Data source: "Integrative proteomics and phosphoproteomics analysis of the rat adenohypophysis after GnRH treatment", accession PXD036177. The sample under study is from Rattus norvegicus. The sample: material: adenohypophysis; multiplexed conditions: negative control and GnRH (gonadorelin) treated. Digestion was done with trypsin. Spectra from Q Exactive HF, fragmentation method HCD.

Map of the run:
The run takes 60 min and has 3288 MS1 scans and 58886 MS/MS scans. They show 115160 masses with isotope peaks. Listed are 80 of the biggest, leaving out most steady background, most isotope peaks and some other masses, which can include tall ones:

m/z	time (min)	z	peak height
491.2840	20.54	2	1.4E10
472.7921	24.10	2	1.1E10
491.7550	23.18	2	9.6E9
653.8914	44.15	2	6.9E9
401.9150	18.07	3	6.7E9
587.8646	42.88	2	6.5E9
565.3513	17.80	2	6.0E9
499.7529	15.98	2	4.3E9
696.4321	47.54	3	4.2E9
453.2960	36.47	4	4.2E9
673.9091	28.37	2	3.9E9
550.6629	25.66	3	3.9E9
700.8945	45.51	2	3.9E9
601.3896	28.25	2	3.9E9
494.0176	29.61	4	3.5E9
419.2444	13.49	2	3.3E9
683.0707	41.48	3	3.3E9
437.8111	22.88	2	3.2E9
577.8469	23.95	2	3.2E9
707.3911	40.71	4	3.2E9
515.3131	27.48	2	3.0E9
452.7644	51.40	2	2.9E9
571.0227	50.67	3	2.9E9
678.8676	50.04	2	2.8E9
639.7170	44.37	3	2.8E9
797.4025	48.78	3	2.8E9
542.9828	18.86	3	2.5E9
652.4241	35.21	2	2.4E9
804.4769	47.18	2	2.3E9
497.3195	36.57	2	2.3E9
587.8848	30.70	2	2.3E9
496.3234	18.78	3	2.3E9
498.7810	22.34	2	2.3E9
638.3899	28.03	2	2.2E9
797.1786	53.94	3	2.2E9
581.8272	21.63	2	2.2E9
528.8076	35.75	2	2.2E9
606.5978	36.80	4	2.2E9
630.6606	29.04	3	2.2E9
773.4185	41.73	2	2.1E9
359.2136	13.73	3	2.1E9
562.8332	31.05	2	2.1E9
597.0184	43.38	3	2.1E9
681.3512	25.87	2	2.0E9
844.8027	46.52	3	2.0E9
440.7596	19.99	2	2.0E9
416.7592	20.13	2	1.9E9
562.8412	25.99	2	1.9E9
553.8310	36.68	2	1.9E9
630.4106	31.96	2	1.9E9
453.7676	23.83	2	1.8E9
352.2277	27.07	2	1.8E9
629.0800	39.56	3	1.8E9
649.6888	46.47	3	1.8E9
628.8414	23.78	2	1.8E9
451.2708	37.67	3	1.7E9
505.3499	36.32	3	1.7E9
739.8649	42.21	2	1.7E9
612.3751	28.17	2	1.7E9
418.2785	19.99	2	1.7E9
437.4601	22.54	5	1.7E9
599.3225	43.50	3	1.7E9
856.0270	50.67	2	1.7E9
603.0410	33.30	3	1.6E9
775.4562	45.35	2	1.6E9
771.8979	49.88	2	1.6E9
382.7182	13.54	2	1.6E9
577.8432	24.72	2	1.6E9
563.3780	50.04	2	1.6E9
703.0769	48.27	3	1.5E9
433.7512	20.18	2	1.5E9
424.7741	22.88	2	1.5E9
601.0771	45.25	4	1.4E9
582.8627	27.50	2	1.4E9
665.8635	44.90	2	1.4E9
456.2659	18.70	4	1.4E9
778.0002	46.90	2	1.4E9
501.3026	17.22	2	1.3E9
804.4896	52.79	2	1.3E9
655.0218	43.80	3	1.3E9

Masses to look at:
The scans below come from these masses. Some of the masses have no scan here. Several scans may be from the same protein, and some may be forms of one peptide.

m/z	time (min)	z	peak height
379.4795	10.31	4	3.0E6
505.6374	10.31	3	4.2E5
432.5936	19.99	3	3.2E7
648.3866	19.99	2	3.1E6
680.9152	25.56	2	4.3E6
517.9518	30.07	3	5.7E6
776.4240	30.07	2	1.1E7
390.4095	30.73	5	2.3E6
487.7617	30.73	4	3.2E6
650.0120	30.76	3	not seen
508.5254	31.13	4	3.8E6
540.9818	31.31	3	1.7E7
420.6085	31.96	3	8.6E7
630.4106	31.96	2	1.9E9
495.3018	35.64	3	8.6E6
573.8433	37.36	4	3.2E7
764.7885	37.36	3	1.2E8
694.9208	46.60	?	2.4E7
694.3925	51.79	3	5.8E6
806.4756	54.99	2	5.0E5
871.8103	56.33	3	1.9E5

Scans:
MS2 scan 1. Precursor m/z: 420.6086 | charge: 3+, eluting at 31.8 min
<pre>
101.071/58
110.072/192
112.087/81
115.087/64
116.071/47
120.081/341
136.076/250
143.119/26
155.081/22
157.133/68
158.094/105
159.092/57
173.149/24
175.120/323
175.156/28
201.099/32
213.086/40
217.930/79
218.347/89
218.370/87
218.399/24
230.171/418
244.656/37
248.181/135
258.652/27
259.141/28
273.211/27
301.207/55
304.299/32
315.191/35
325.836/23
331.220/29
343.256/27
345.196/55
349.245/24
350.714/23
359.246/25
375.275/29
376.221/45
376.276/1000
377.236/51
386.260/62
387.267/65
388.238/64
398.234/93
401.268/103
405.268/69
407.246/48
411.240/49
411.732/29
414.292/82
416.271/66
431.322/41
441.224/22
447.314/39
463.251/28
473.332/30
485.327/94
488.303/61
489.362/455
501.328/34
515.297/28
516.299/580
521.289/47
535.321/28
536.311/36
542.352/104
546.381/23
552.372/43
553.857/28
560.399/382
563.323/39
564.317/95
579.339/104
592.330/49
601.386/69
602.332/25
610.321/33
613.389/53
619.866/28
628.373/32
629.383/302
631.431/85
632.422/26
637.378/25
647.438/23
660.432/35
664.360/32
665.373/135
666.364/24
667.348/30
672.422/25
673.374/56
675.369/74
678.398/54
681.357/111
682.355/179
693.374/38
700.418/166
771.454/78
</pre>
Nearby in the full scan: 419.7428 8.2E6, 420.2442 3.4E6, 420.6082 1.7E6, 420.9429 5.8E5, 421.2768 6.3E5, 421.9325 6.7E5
Peptide matches:
#1 [+229.1629]-TGQLAAIK[+229.1629]	0.99
Matched peaks: 376.276 (y1) | 516.299 (b3) | 489.362 (y2) | 230.171 (whole tag) | 560.399 (y3) | 629.383 (b4) | 700.418 (b5) | 631.431 (y4) | 771.454 (b6) | 601.386 (a4) | 388.238 (b2) | 488.303 (a3) | 101.071 (Imm-Q) | 331.220 (b1) | 359.246 (y1-NH3) | 672.422 (a5)

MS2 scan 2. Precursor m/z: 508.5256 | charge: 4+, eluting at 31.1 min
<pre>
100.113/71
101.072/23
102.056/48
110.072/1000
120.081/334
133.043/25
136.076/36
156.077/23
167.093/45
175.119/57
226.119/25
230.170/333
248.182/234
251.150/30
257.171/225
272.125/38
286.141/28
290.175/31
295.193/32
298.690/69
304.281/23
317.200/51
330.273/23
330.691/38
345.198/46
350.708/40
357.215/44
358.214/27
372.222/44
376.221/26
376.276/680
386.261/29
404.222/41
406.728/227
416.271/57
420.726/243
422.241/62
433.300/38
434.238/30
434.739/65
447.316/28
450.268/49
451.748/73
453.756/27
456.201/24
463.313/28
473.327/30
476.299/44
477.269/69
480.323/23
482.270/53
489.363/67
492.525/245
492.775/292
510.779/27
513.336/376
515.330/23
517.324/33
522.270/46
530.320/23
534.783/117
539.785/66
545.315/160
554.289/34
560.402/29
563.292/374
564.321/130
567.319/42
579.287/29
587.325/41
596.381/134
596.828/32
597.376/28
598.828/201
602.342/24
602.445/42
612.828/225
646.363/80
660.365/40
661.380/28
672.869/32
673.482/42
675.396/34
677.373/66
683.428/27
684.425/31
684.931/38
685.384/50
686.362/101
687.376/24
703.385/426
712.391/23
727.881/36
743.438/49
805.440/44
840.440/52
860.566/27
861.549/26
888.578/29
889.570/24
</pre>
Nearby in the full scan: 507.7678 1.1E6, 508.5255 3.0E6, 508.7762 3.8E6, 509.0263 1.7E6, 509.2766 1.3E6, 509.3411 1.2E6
Peptide matches:
#1 [+229.1629]-SVETGHLDGVFM[+15.9949]HK[+229.1629]	0.99
Matched peaks: 110.072 (Imm-H) | 376.276 (y1) | 703.385 (b5) | 513.336 (y2) | 563.292 (b9 2+) | 120.081 (Imm-F) | 230.170 (whole tag) | 492.775 (prec-CH4SO 4+ iso1) | 492.525 (prec-CH4SO 4+) | 420.726 (b6 2+) | 257.171 (y2 2+) | 612.828 (b10 2+) | 545.315 (b3) | 534.783 (b8 2+) | 686.362 (b11 2+) | 646.363 (b4) | 298.690 (y3-CH4SO 2+) | 477.269 (b7 2+) | 539.785 (y7 2+) | 416.271 (b2) | 482.270 (y6 2+) | 840.440 (b6) | 317.200 (b1) | 685.384 (b5-H2O) | 743.438 (y4-CH4SO) | 450.268 (y6-CH4SO 2+) | 102.056 (Imm-E) | 372.222 (y4-CH4SO 2+) | 404.222 (y4 2+) | 587.325 (y8-H2O 2+) | 660.365 (y3) | 330.691 (y3 2+) | 272.125 (internal DGV) | 554.289 (b9-H2O 2+) | 517.324 (a3) | 251.150 (internal HL) | 286.141 (internal LDG) | 453.756 (y5 2+)

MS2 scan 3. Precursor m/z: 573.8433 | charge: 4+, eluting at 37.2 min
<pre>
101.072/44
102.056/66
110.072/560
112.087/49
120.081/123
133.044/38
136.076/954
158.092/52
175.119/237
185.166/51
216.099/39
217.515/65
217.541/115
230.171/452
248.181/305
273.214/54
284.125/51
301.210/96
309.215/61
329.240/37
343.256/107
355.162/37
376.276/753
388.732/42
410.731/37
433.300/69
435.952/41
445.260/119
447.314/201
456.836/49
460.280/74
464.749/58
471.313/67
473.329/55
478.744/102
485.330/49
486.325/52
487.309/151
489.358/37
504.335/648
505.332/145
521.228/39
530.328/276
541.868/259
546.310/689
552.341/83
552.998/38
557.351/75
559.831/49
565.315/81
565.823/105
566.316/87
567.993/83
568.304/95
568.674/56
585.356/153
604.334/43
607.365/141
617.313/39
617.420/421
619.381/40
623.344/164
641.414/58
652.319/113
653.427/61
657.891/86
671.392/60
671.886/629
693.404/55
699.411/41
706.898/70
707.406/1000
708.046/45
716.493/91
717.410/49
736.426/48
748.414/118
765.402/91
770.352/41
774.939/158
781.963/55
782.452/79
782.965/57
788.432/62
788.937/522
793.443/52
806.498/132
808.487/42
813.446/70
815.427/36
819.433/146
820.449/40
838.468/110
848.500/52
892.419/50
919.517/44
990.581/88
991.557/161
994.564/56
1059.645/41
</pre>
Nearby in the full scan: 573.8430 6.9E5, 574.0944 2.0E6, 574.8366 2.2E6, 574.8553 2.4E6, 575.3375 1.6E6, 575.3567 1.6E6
Peptide matches:
#1 [+229.1629]-LK[+229.1629]ETEPGEAYVIQK[+229.1629]	0.99
Matched peaks: 707.406 (b9 2+) | 136.076 (Imm-Y) | 376.276 (y1) | 504.335 (y2) | 671.886 (b8 2+) | 788.937 (b10 2+) | 230.171 (whole tag) | 617.420 (y3) | 530.328 (b5 2+) | 487.309 (y2-NH3) | 607.365 (b7 2+) | 838.468 (b11 2+) | 343.256 (b1) | 716.493 (y4) | 102.056 (Imm-E) | 309.215 (y3 2+) | 486.325 (y2-H2O) | 284.125 (internal EPG) | 559.831 (y8-H2O 2+) | 101.072 (Imm-Q) | 1059.645 (b5) | 355.162 (internal PGEA)

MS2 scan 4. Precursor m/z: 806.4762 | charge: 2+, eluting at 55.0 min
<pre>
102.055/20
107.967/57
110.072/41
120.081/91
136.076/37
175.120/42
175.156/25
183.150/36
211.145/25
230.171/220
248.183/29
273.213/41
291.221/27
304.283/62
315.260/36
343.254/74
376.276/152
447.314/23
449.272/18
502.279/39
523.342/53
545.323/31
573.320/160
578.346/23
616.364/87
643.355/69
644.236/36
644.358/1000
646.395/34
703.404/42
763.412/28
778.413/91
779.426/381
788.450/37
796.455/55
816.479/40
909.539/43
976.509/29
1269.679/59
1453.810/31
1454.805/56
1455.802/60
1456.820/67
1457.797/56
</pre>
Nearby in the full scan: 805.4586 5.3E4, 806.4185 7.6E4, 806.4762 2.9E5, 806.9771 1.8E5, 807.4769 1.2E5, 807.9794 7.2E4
Peptide matches:
#1 [+229.1629]-ISC[+57.0215]LLC[+57.0215]IFK[+229.1629]	0.99
Matched peaks: 779.426 (y4-NH3) | 230.171 (whole tag) | 376.276 (y1) | 120.081 (Imm-F) | 343.254 (b1) | 1269.679 (y8) | 796.455 (y4) | 523.342 (y2) | 909.539 (y5) | 703.404 (b4) | 816.479 (b5) | 315.260 (a1) | 976.509 (b6)

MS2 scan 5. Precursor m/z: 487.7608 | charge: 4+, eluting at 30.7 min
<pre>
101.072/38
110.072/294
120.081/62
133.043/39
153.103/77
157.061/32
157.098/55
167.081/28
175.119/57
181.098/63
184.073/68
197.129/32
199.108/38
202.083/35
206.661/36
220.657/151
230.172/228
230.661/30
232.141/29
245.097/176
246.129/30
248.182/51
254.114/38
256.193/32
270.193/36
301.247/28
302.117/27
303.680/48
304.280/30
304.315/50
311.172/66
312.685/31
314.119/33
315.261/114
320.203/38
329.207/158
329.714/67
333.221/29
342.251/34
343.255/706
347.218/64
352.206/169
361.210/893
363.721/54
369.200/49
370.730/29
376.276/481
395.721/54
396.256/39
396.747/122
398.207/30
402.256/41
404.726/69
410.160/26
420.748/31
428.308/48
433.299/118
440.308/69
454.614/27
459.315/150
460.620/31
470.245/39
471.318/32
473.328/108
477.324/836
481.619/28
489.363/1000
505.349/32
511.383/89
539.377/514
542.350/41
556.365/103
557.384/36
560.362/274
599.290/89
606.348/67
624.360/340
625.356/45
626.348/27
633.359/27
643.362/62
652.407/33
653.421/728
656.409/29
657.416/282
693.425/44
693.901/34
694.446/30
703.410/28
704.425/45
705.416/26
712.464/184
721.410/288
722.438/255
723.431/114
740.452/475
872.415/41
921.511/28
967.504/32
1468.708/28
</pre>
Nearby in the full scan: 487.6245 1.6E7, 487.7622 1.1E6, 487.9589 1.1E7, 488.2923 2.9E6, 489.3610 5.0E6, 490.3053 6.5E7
Peptide matches:
#1 [+229.1629]-VVQHFVHC[+57.0215]IETHGR	0.90
Matched peaks: 110.072 (Imm-H) | 230.172 (whole tag) | 556.365 (b3) | 599.290 (y5) | 347.218 (b4 2+) | 120.081 (Imm-F) | 175.119 (y1) | 369.200 (y3) | 428.308 (b2) | 693.425 (b4) | 872.415 (y7) | 133.043 (Imm-C(cam)) | 470.245 (y4) | 101.072 (Imm-Q) | 420.748 (b5 2+) | 232.141 (y2) | 301.247 (a1)

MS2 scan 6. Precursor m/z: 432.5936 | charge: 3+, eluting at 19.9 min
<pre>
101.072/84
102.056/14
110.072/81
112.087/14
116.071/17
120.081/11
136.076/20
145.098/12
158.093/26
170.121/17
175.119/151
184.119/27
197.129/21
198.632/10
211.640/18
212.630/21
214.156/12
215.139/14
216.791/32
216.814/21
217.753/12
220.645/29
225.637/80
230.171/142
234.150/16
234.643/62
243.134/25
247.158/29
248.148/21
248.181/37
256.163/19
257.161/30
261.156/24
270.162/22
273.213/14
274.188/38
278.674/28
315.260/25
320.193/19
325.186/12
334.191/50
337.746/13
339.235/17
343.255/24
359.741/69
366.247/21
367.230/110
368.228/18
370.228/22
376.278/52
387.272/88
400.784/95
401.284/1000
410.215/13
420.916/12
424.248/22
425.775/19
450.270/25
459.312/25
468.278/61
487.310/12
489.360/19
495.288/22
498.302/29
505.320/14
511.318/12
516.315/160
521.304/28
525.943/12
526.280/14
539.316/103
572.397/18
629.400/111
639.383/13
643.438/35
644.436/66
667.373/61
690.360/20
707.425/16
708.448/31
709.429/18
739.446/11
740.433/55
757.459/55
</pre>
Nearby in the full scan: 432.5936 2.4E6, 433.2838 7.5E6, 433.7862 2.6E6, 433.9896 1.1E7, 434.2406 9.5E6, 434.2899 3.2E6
Peptide matches:
#1 [+229.1629]-HTAQIEIVR	0.99
Matched peaks: 516.315 (y4) | 175.119 (y1) | 230.171 (whole tag) | 629.400 (y5) | 367.230 (b1) | 539.316 (b3) | 387.272 (y3) | 101.072 (Imm-Q) | 110.072 (Imm-H) | 225.637 (b2-H2O 2+) | 234.643 (b2 2+) | 667.373 (b4) | 468.278 (b2) | 740.433 (y6-NH3) | 757.459 (y6) | 334.191 (b4 2+) | 274.188 (y2) | 257.161 (y2-NH3) | 498.302 (y4-H2O) | 521.304 (b3-H2O) | 184.119 (b1 2+) | 158.093 (y1-NH3) | 450.270 (b2-H2O) | 261.156 (b3-H2O 2+) | 370.228 (y6-H2O 2+) | 270.162 (b3 2+) | 339.235 (a1) | 102.056 (Imm-E) | 112.087 (Imm-R-NH3) | 639.383 (a4) | 325.186 (b4-H2O 2+) | 511.318 (a3) | 739.446 (y6-H2O)

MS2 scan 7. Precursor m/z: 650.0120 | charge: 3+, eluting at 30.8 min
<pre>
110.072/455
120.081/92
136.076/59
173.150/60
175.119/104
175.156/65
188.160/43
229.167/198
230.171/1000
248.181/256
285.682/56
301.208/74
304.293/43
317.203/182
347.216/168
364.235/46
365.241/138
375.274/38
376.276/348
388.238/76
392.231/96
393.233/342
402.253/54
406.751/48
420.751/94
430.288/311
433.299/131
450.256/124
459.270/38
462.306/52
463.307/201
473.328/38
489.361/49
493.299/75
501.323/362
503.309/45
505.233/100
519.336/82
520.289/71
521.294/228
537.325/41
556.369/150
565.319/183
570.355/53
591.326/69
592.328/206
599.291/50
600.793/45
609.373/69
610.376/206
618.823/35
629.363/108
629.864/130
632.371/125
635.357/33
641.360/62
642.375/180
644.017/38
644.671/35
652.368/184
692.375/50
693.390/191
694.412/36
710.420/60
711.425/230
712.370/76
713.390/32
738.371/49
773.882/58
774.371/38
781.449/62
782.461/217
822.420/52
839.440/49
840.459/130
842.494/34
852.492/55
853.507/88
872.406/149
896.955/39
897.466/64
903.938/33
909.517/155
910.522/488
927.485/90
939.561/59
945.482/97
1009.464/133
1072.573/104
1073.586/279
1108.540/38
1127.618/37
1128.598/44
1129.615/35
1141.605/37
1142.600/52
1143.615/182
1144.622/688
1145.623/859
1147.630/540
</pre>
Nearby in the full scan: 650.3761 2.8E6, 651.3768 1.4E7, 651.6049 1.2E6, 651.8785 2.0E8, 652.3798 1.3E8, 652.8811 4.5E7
The same neutral mass as scan 5, in a different charge state and at about the same time. Recurring here: that scan's b3, b4 2+, b5 2+, y1, y5 and y7.
Peptide matches:
#1 [+229.1629]-VVQHFVHC[+57.0215]IETHGR	0.90
Matched peaks: 230.171 (whole tag) | 110.072 (Imm-H) | 347.216 (b4 2+) | 556.369 (b3) | 872.406 (y7) | 1009.464 (y8) | 175.119 (y1) | 505.233 (y8 2+) | 420.751 (b5 2+) | 120.081 (Imm-F) | 712.370 (y6) | 939.561 (b6) | 599.291 (y5) | 1108.540 (y9) | 618.823 (b8 2+)

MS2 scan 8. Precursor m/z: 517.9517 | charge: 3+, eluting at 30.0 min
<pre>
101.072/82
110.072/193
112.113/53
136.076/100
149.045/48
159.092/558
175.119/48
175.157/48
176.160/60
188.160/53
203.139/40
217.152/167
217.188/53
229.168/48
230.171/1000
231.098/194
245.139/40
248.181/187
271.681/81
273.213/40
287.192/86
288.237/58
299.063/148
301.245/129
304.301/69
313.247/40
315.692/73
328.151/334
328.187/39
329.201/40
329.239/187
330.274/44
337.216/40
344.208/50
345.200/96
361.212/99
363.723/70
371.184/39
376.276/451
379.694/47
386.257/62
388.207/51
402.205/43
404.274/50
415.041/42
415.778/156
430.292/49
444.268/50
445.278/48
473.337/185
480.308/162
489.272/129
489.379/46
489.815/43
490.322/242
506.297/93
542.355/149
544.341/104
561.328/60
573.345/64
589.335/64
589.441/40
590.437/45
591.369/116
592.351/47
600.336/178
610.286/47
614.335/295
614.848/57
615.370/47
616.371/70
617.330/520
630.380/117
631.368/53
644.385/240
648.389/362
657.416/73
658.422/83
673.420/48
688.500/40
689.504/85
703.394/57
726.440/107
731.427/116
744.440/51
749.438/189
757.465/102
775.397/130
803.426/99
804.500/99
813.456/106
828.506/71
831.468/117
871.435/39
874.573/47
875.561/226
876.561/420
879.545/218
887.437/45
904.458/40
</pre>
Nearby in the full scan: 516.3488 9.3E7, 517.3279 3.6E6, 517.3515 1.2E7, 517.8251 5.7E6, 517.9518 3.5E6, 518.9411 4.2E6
Peptide matches:
#1 [+229.1629]-MQQWTGTNK[+229.1629]	0.99
Matched peaks: 230.171 (whole tag) | 159.092 (Imm-W) | 617.330 (b3) | 376.276 (y1) | 648.389 (y4) | 490.322 (y2) | 749.438 (y5) | 489.272 (b2) | 630.380 (y4-H2O) | 591.369 (y3) | 731.427 (y5-H2O) | 361.212 (b1) | 101.072 (Imm-Q) | 315.692 (y4-H2O 2+) | 589.335 (a3) | 631.368 (y4-NH3) | 887.437 (b5-NH3) | 904.458 (b5)

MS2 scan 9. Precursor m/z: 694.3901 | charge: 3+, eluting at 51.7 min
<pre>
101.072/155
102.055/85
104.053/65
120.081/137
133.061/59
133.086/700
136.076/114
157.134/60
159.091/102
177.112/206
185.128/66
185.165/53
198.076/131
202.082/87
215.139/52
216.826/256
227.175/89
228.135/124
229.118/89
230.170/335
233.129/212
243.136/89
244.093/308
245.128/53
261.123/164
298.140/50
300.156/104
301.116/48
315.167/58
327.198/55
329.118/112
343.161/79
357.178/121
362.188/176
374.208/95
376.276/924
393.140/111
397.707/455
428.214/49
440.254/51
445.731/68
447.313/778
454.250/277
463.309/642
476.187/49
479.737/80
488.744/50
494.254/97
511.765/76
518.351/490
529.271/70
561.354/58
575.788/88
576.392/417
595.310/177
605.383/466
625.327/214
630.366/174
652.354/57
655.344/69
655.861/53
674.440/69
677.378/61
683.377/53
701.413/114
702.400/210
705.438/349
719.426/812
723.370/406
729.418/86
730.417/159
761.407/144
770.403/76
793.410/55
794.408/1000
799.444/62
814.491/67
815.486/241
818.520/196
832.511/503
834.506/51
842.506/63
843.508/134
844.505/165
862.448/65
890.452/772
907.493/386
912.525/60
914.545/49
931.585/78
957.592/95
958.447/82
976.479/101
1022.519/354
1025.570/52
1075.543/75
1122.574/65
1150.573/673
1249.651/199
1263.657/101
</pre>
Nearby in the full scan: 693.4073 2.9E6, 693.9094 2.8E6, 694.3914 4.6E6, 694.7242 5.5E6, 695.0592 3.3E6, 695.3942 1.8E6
Peptide matches:
#1 [+229.1629]-TLGEMEPYLLELSK[+229.1629]	0.90
Matched peaks: 376.276 (y1) | 890.452 (b6) | 1150.573 (b8) | 463.309 (y2) | 576.392 (y3) | 705.438 (y4) | 230.170 (whole tag) | 818.520 (y5) | 630.366 (b4) | 761.407 (b5) | 136.076 (Imm-Y) | 300.156 (internal LGE) | 1263.657 (b9) | 374.208 (internal PYL) | 729.418 (internal PYLLEL) | 102.055 (Imm-E) | 104.053 (Imm-M) | 1122.574 (a8)

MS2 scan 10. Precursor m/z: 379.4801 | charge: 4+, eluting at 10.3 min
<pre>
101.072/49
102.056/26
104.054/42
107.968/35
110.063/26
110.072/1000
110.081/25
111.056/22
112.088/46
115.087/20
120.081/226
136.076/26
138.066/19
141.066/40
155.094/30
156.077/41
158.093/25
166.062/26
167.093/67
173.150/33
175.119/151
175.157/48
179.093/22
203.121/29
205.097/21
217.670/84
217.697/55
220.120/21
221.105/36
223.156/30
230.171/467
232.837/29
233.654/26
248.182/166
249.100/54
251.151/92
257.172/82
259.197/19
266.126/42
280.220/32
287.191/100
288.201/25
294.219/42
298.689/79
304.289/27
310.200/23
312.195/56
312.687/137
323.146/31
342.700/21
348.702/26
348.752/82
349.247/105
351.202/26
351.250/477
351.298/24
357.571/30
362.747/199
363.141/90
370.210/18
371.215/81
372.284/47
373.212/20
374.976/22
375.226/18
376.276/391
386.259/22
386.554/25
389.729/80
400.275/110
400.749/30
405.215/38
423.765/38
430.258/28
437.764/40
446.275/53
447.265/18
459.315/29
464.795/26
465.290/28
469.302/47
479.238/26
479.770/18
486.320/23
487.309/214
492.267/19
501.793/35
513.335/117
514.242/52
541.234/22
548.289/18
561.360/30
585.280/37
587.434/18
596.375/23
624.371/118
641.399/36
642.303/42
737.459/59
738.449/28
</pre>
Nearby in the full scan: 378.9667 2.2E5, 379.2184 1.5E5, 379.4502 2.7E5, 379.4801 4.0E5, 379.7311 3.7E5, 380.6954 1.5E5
Peptide matches:
#1 [+229.1629]-GLSHLHQHK[+229.1629]	0.99
Matched peaks: 110.072 (Imm-H) | 230.171 (whole tag) | 376.276 (y1) | 487.309 (b3) | 312.687 (b4 2+) | 624.371 (b4) | 513.335 (y2) | 400.275 (b2) | 287.191 (b1) | 257.172 (y2 2+) | 389.729 (y4 2+) | 737.459 (b5) | 446.275 (y5 2+) | 101.072 (Imm-Q) | 469.302 (b3-H2O) | 372.284 (a2) | 437.764 (b6 2+) | 641.399 (y3) | 501.793 (b7 2+) | 459.315 (a3) | 596.375 (a4) | 374.976 (prec-H2O 4+) | 259.197 (a1) | 375.226 (prec-NH3 4+)

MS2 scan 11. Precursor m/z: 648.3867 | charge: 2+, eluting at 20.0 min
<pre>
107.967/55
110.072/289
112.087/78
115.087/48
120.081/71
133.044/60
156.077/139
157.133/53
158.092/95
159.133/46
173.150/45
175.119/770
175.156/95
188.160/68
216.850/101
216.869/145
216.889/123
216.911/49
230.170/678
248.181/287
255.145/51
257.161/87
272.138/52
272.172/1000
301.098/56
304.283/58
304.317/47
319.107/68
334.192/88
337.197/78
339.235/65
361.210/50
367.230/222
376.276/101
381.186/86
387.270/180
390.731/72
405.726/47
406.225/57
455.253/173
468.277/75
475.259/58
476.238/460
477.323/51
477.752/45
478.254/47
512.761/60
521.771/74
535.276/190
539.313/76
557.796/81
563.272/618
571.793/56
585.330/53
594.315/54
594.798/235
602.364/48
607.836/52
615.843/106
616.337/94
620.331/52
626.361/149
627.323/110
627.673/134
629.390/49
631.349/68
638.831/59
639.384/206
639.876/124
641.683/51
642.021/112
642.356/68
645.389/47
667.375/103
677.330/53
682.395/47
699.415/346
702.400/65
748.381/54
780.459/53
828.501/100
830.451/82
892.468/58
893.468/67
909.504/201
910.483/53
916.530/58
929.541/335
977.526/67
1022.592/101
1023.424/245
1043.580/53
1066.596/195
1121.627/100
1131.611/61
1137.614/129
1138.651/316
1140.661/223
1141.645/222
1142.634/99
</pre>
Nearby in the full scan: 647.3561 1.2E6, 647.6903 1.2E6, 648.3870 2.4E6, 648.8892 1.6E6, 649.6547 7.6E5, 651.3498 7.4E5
The same neutral mass as scan 6, at another charge and at about the same time. The peaks in common include scan 6's b1, b2, b3, b4, b4 2+, y1, y3 and y5.
Peptide matches:
#1 [+229.1629]-HTAQIEIVR	0.99
Matched peaks: 175.119 (y1) | 230.170 (whole tag) | 929.541 (y8) | 110.072 (Imm-H) | 367.230 (b1) | 639.384 (prec-H2O 2+) | 909.504 (b6) | 387.270 (y3) | 455.253 (b6 2+) | 639.876 (prec-NH3 2+) | 667.375 (b4) | 1022.592 (b7) | 828.501 (y7) | 158.092 (y1-NH3) | 334.192 (b4 2+) | 257.161 (y2-NH3) | 112.087 (Imm-R-NH3) | 539.313 (b3) | 468.277 (b2) | 390.731 (b5 2+) | 339.235 (a1) | 892.468 (b6-NH3) | 780.459 (b5) | 629.390 (y5)

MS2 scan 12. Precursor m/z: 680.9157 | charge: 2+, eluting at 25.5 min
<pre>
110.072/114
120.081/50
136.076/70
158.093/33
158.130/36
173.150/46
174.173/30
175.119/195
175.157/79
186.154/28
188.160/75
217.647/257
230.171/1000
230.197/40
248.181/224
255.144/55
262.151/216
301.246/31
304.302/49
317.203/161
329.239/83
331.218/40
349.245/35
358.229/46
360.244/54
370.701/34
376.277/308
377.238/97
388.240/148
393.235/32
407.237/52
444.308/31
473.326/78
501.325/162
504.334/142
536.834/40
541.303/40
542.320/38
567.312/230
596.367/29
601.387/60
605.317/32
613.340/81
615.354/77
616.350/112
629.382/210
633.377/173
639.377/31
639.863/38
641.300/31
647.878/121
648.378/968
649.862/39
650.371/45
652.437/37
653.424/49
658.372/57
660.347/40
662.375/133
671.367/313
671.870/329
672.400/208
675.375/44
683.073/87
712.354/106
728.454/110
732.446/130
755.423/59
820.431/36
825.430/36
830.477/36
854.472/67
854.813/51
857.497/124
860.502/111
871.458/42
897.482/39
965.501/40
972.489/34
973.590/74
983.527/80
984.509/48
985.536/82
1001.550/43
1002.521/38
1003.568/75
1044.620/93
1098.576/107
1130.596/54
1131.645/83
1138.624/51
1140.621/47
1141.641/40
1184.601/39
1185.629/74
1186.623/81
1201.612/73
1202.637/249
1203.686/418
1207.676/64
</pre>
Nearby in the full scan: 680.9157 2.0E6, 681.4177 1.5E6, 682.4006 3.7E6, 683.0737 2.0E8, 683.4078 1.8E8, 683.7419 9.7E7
Peptide matches:
#1 [+229.1629]-SALQVEQK[+229.1629]	0.99
Matched peaks: 230.171 (whole tag) | 376.277 (y1) | 629.382 (b4) | 672.400 (prec-NH3 2+) | 633.377 (y3) | 501.325 (b3) | 317.203 (b1) | 388.240 (b2) | 504.334 (y2) | 732.446 (y4) | 857.497 (b6) | 616.350 (y3-NH3) | 860.502 (y5) | 728.454 (b5) | 1044.620 (y7) | 473.326 (a3) | 973.590 (y6) | 601.387 (a4) | 360.244 (a2)

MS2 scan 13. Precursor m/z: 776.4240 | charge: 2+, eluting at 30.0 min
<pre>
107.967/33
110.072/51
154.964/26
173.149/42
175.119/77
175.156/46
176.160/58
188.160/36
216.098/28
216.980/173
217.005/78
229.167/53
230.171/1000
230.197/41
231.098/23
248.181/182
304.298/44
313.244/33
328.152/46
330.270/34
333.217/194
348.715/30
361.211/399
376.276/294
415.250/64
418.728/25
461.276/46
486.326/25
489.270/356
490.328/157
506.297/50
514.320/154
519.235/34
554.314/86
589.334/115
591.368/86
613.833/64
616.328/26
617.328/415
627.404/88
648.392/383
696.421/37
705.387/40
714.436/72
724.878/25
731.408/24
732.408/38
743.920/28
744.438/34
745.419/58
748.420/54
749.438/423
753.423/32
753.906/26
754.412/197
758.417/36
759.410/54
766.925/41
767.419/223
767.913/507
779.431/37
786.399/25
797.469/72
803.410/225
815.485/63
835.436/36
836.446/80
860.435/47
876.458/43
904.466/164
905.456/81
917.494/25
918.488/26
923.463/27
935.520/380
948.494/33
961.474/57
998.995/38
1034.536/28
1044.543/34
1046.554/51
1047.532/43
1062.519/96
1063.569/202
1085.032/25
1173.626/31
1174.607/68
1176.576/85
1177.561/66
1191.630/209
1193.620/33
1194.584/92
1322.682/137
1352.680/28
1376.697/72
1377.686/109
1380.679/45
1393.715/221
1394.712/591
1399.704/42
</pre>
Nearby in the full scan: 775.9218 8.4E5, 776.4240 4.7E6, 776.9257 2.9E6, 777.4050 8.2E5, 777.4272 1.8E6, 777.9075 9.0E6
The same neutral mass as scan 8, at another charge and at about the same time. Recurring here: that scan's b2, b3, b5, y1, y2, y3, y4 and y5.
Peptide matches:
#1 [+229.1629]-MQQWTGTNK[+229.1629]	0.99
Matched peaks: 230.171 (whole tag) | 767.913 (prec-NH3 2+) | 749.438 (y5) | 617.328 (b3) | 361.211 (b1) | 648.392 (y4) | 935.520 (y6) | 489.270 (b2) | 376.276 (y1) | 803.410 (b4) | 767.419 (prec-H2O 2+) | 1191.630 (y8) | 1063.569 (y7) | 333.217 (a1) | 904.466 (b5) | 490.328 (y2) | 589.334 (a3) | 1062.519 (b7) | 591.368 (y3) | 1176.576 (b8) | 1174.607 (y8-NH3) | 961.474 (b6) | 1046.554 (y7-NH3) | 461.276 (a2) | 876.458 (a5) | 732.408 (y5-NH3) | 1173.626 (y8-H2O) | 1034.536 (a7) | 216.098 (internal TN) | 918.488 (y6-NH3) | 917.494 (y6-H2O)

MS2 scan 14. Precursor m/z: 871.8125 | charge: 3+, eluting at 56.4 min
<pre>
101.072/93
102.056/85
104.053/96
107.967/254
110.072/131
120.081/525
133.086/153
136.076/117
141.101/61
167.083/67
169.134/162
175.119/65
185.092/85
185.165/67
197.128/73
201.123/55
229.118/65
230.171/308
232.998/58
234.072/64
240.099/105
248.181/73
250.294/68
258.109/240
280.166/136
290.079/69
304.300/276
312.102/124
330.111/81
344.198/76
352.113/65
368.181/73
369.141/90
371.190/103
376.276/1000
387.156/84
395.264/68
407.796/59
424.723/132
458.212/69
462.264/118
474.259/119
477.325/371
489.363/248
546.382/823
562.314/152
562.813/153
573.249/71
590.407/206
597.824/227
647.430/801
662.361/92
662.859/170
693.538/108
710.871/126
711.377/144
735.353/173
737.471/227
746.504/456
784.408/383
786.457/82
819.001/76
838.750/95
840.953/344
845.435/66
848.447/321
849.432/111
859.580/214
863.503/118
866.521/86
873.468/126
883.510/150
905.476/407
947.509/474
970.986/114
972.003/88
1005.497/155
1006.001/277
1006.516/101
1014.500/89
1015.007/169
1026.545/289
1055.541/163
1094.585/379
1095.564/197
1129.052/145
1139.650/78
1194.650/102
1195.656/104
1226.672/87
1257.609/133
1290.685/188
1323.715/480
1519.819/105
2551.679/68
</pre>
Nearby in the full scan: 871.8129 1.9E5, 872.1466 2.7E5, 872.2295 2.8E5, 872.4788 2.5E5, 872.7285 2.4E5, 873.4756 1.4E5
Peptide matches:
#1 [+229.1629]-TM[+15.9949]EQIVFPVPSIC[+57.0215]EFLTK[+229.1629]	0.99
Matched peaks: 376.276 (y1) | 120.081 (Imm-F) | 1323.715 (y9) | 947.509 (b6) | 1094.585 (b7) | 477.325 (y2) | 848.447 (b5) | 230.171 (whole tag) | 1026.545 (y6) | 737.471 (y4) | 590.407 (y3) | 1290.685 (b9) | 735.353 (b4) | 883.510 (b6-CH4SO) | 1519.819 (y11) | 371.190 (internal EQI) | 104.053 (Imm-M) | 101.072 (Imm-Q) | 662.361 (y9 2+) | 1226.672 (y8) | 866.521 (y5) | 102.056 (Imm-E) | 1139.650 (y7) | 344.198 (internal VFP)
Probable co-eluting peptide: [+229.1629]-QFAPIHAEAPEFIEMSVEQEILVTGIK[+229.1629], charge 4, m/z 871.98; its peaks: 489.363 (y2) | 546.382 (y3) | 647.430 (y4) | 859.580 (y6) | 1194.650 (b9)

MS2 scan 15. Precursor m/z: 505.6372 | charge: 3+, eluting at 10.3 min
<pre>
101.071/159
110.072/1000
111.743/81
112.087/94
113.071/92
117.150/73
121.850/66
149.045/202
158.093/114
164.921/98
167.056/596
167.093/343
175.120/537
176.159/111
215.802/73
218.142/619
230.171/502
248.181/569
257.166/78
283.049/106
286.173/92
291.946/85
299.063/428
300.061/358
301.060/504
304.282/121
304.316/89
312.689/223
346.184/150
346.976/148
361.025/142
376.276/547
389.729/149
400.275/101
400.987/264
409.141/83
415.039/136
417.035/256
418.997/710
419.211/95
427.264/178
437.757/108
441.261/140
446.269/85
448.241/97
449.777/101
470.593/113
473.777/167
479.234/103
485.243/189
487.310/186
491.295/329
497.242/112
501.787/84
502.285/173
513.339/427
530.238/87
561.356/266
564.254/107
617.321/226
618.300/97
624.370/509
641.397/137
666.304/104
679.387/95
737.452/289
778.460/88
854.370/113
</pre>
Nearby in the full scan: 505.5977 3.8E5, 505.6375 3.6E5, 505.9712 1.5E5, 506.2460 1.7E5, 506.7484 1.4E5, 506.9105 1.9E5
The same neutral mass as scan 10, at another charge and at about the same time. Shared peaks include that scan's b6 2+, b7 2+, y1, y2, y2 2+, y3, y4 2+ and y5 2+.
Peptide matches:
#1 [+229.1629]-GLSHLHQHK[+229.1629]	0.99
Matched peaks: 110.072 (Imm-H) | 376.276 (y1) | 624.370 (b4) | 230.171 (whole tag) | 513.339 (y2) | 737.452 (b5) | 312.689 (b4 2+) | 487.310 (b3) | 101.071 (Imm-Q) | 389.729 (y4 2+) | 641.397 (y3) | 437.757 (b6 2+) | 400.275 (b2) | 778.460 (y4) | 446.269 (y5 2+) | 501.787 (b7 2+) | 257.166 (y2 2+)

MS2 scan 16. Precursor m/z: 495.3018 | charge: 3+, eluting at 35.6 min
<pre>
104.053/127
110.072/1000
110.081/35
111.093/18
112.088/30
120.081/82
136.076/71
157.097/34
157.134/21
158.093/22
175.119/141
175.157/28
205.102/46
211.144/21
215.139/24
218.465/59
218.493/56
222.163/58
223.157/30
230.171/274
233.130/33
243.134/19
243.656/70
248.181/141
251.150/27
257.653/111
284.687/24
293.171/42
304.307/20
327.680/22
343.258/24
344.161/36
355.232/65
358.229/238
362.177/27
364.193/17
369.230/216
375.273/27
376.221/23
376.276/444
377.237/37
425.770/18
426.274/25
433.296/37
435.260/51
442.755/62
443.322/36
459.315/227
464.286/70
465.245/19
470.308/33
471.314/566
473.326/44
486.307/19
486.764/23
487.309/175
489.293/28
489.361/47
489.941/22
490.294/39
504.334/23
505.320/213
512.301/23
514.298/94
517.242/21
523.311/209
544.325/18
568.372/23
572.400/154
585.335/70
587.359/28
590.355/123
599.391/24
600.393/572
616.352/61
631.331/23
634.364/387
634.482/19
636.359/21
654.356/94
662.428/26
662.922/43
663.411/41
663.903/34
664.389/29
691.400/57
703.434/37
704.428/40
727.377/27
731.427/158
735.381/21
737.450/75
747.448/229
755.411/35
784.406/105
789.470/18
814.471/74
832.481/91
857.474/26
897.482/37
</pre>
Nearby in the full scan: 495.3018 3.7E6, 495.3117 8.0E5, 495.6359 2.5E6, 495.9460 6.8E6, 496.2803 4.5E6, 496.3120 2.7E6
Peptide matches:
#1 [+229.1629]-LSGLHLEEK[+229.1629]	0.99
Matched peaks: 110.072 (Imm-H) | 600.393 (b4) | 376.276 (y1) | 634.364 (y3) | 230.171 (whole tag) | 747.448 (y4) | 459.315 (a3) | 369.230 (b5 2+) | 505.320 (y2) | 487.309 (b3) | 572.400 (a4) | 737.450 (b5) | 442.755 (y5 2+) | 616.352 (y3-H2O) | 490.294 (b7 2+) | 223.157 (internal LH-CO) | 251.150 (internal LH) | 343.258 (b1) | 215.139 (internal LE-CO) | 243.134 (internal LE) | 425.770 (b6 2+)

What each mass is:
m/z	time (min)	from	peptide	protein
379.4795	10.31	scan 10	[+229.1629]-GLSHLHQHK[+229.1629]	a variant or close relative of Mink1
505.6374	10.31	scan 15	[+229.1629]-GLSHLHQHK[+229.1629]	a variant or close relative of Mink1
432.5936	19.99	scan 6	[+229.1629]-HTAQIEIVR	Itpr1 (or a close relative)
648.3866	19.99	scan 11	[+229.1629]-HTAQIEIVR	Itpr1 (or a close relative)
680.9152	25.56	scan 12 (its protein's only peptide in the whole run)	[+229.1629]-SALQVEQK[+229.1629]	Asap2 (rests on one peptide)
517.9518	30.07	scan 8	[+229.1629]-MQQWTGTNK[+229.1629]	Map1b
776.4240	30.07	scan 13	[+229.1629]-MQQWTGTNK[+229.1629]	Map1b
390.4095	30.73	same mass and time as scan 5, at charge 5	[+229.1629]-VVQHFVHC[+57.0215]IETHGR	Itpr1 (or a close relative)
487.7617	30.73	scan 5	[+229.1629]-VVQHFVHC[+57.0215]IETHGR	Itpr1 (or a close relative)
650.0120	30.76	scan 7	[+229.1629]-VVQHFVHC[+57.0215]IETHGR	Itpr1 (or a close relative)
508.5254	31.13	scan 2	[+229.1629]-SVETGHLDGVFM[+15.9949]HK[+229.1629]	Mink1
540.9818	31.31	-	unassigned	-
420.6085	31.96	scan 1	[+229.1629]-TGQLAAIK[+229.1629]	Mink1
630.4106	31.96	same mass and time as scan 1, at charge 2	[+229.1629]-TGQLAAIK[+229.1629]	Mink1
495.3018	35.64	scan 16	[+229.1629]-LSGLHLEEK[+229.1629]	Dph6
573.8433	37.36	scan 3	[+229.1629]-LK[+229.1629]ETEPGEAYVIQK[+229.1629]	Map1b
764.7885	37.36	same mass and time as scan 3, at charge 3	[+229.1629]-LK[+229.1629]ETEPGEAYVIQK[+229.1629]	Map1b
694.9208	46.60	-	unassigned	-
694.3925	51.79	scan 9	[+229.1629]-TLGEMEPYLLELSK[+229.1629]	Dph6
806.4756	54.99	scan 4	[+229.1629]-ISC[+57.0215]LLC[+57.0215]IFK[+229.1629]	Itpr1
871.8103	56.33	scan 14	[+229.1629]-TM[+15.9949]EQIVFPVPSIC[+57.0215]EFLTK[+229.1629]	Itpr1

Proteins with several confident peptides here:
- Scans 1, 2, 10 and 15: 3 peptides of Misshapen-like kinase 1 (Mink1, F1LP90) or of its close relatives.
- Scans 3, 8 and 13: 2 peptides of Microtubule-associated protein 1B (Map1b, P15205). These scans cover residues 438-446 and 860-873 of its 2461 residues.
- Scans 4, 5, 6, 7, 11 and 14: 4 peptides of Inositol 1,4,5-trisphosphate-gated calcium channel ITPR1 (Itpr1, P29994). These scans cover residues 990-998, 1291-1304, 2192-2200 and 2204-2221 of its 2750 residues. 2 of the peptides could also come from a close relative.
- Scans 9 and 16: 2 peptides of Diphthine--ammonia ligase (Dph6, Q5M9F5). These scans cover residues 179-192 and 242-250 of its 267 residues.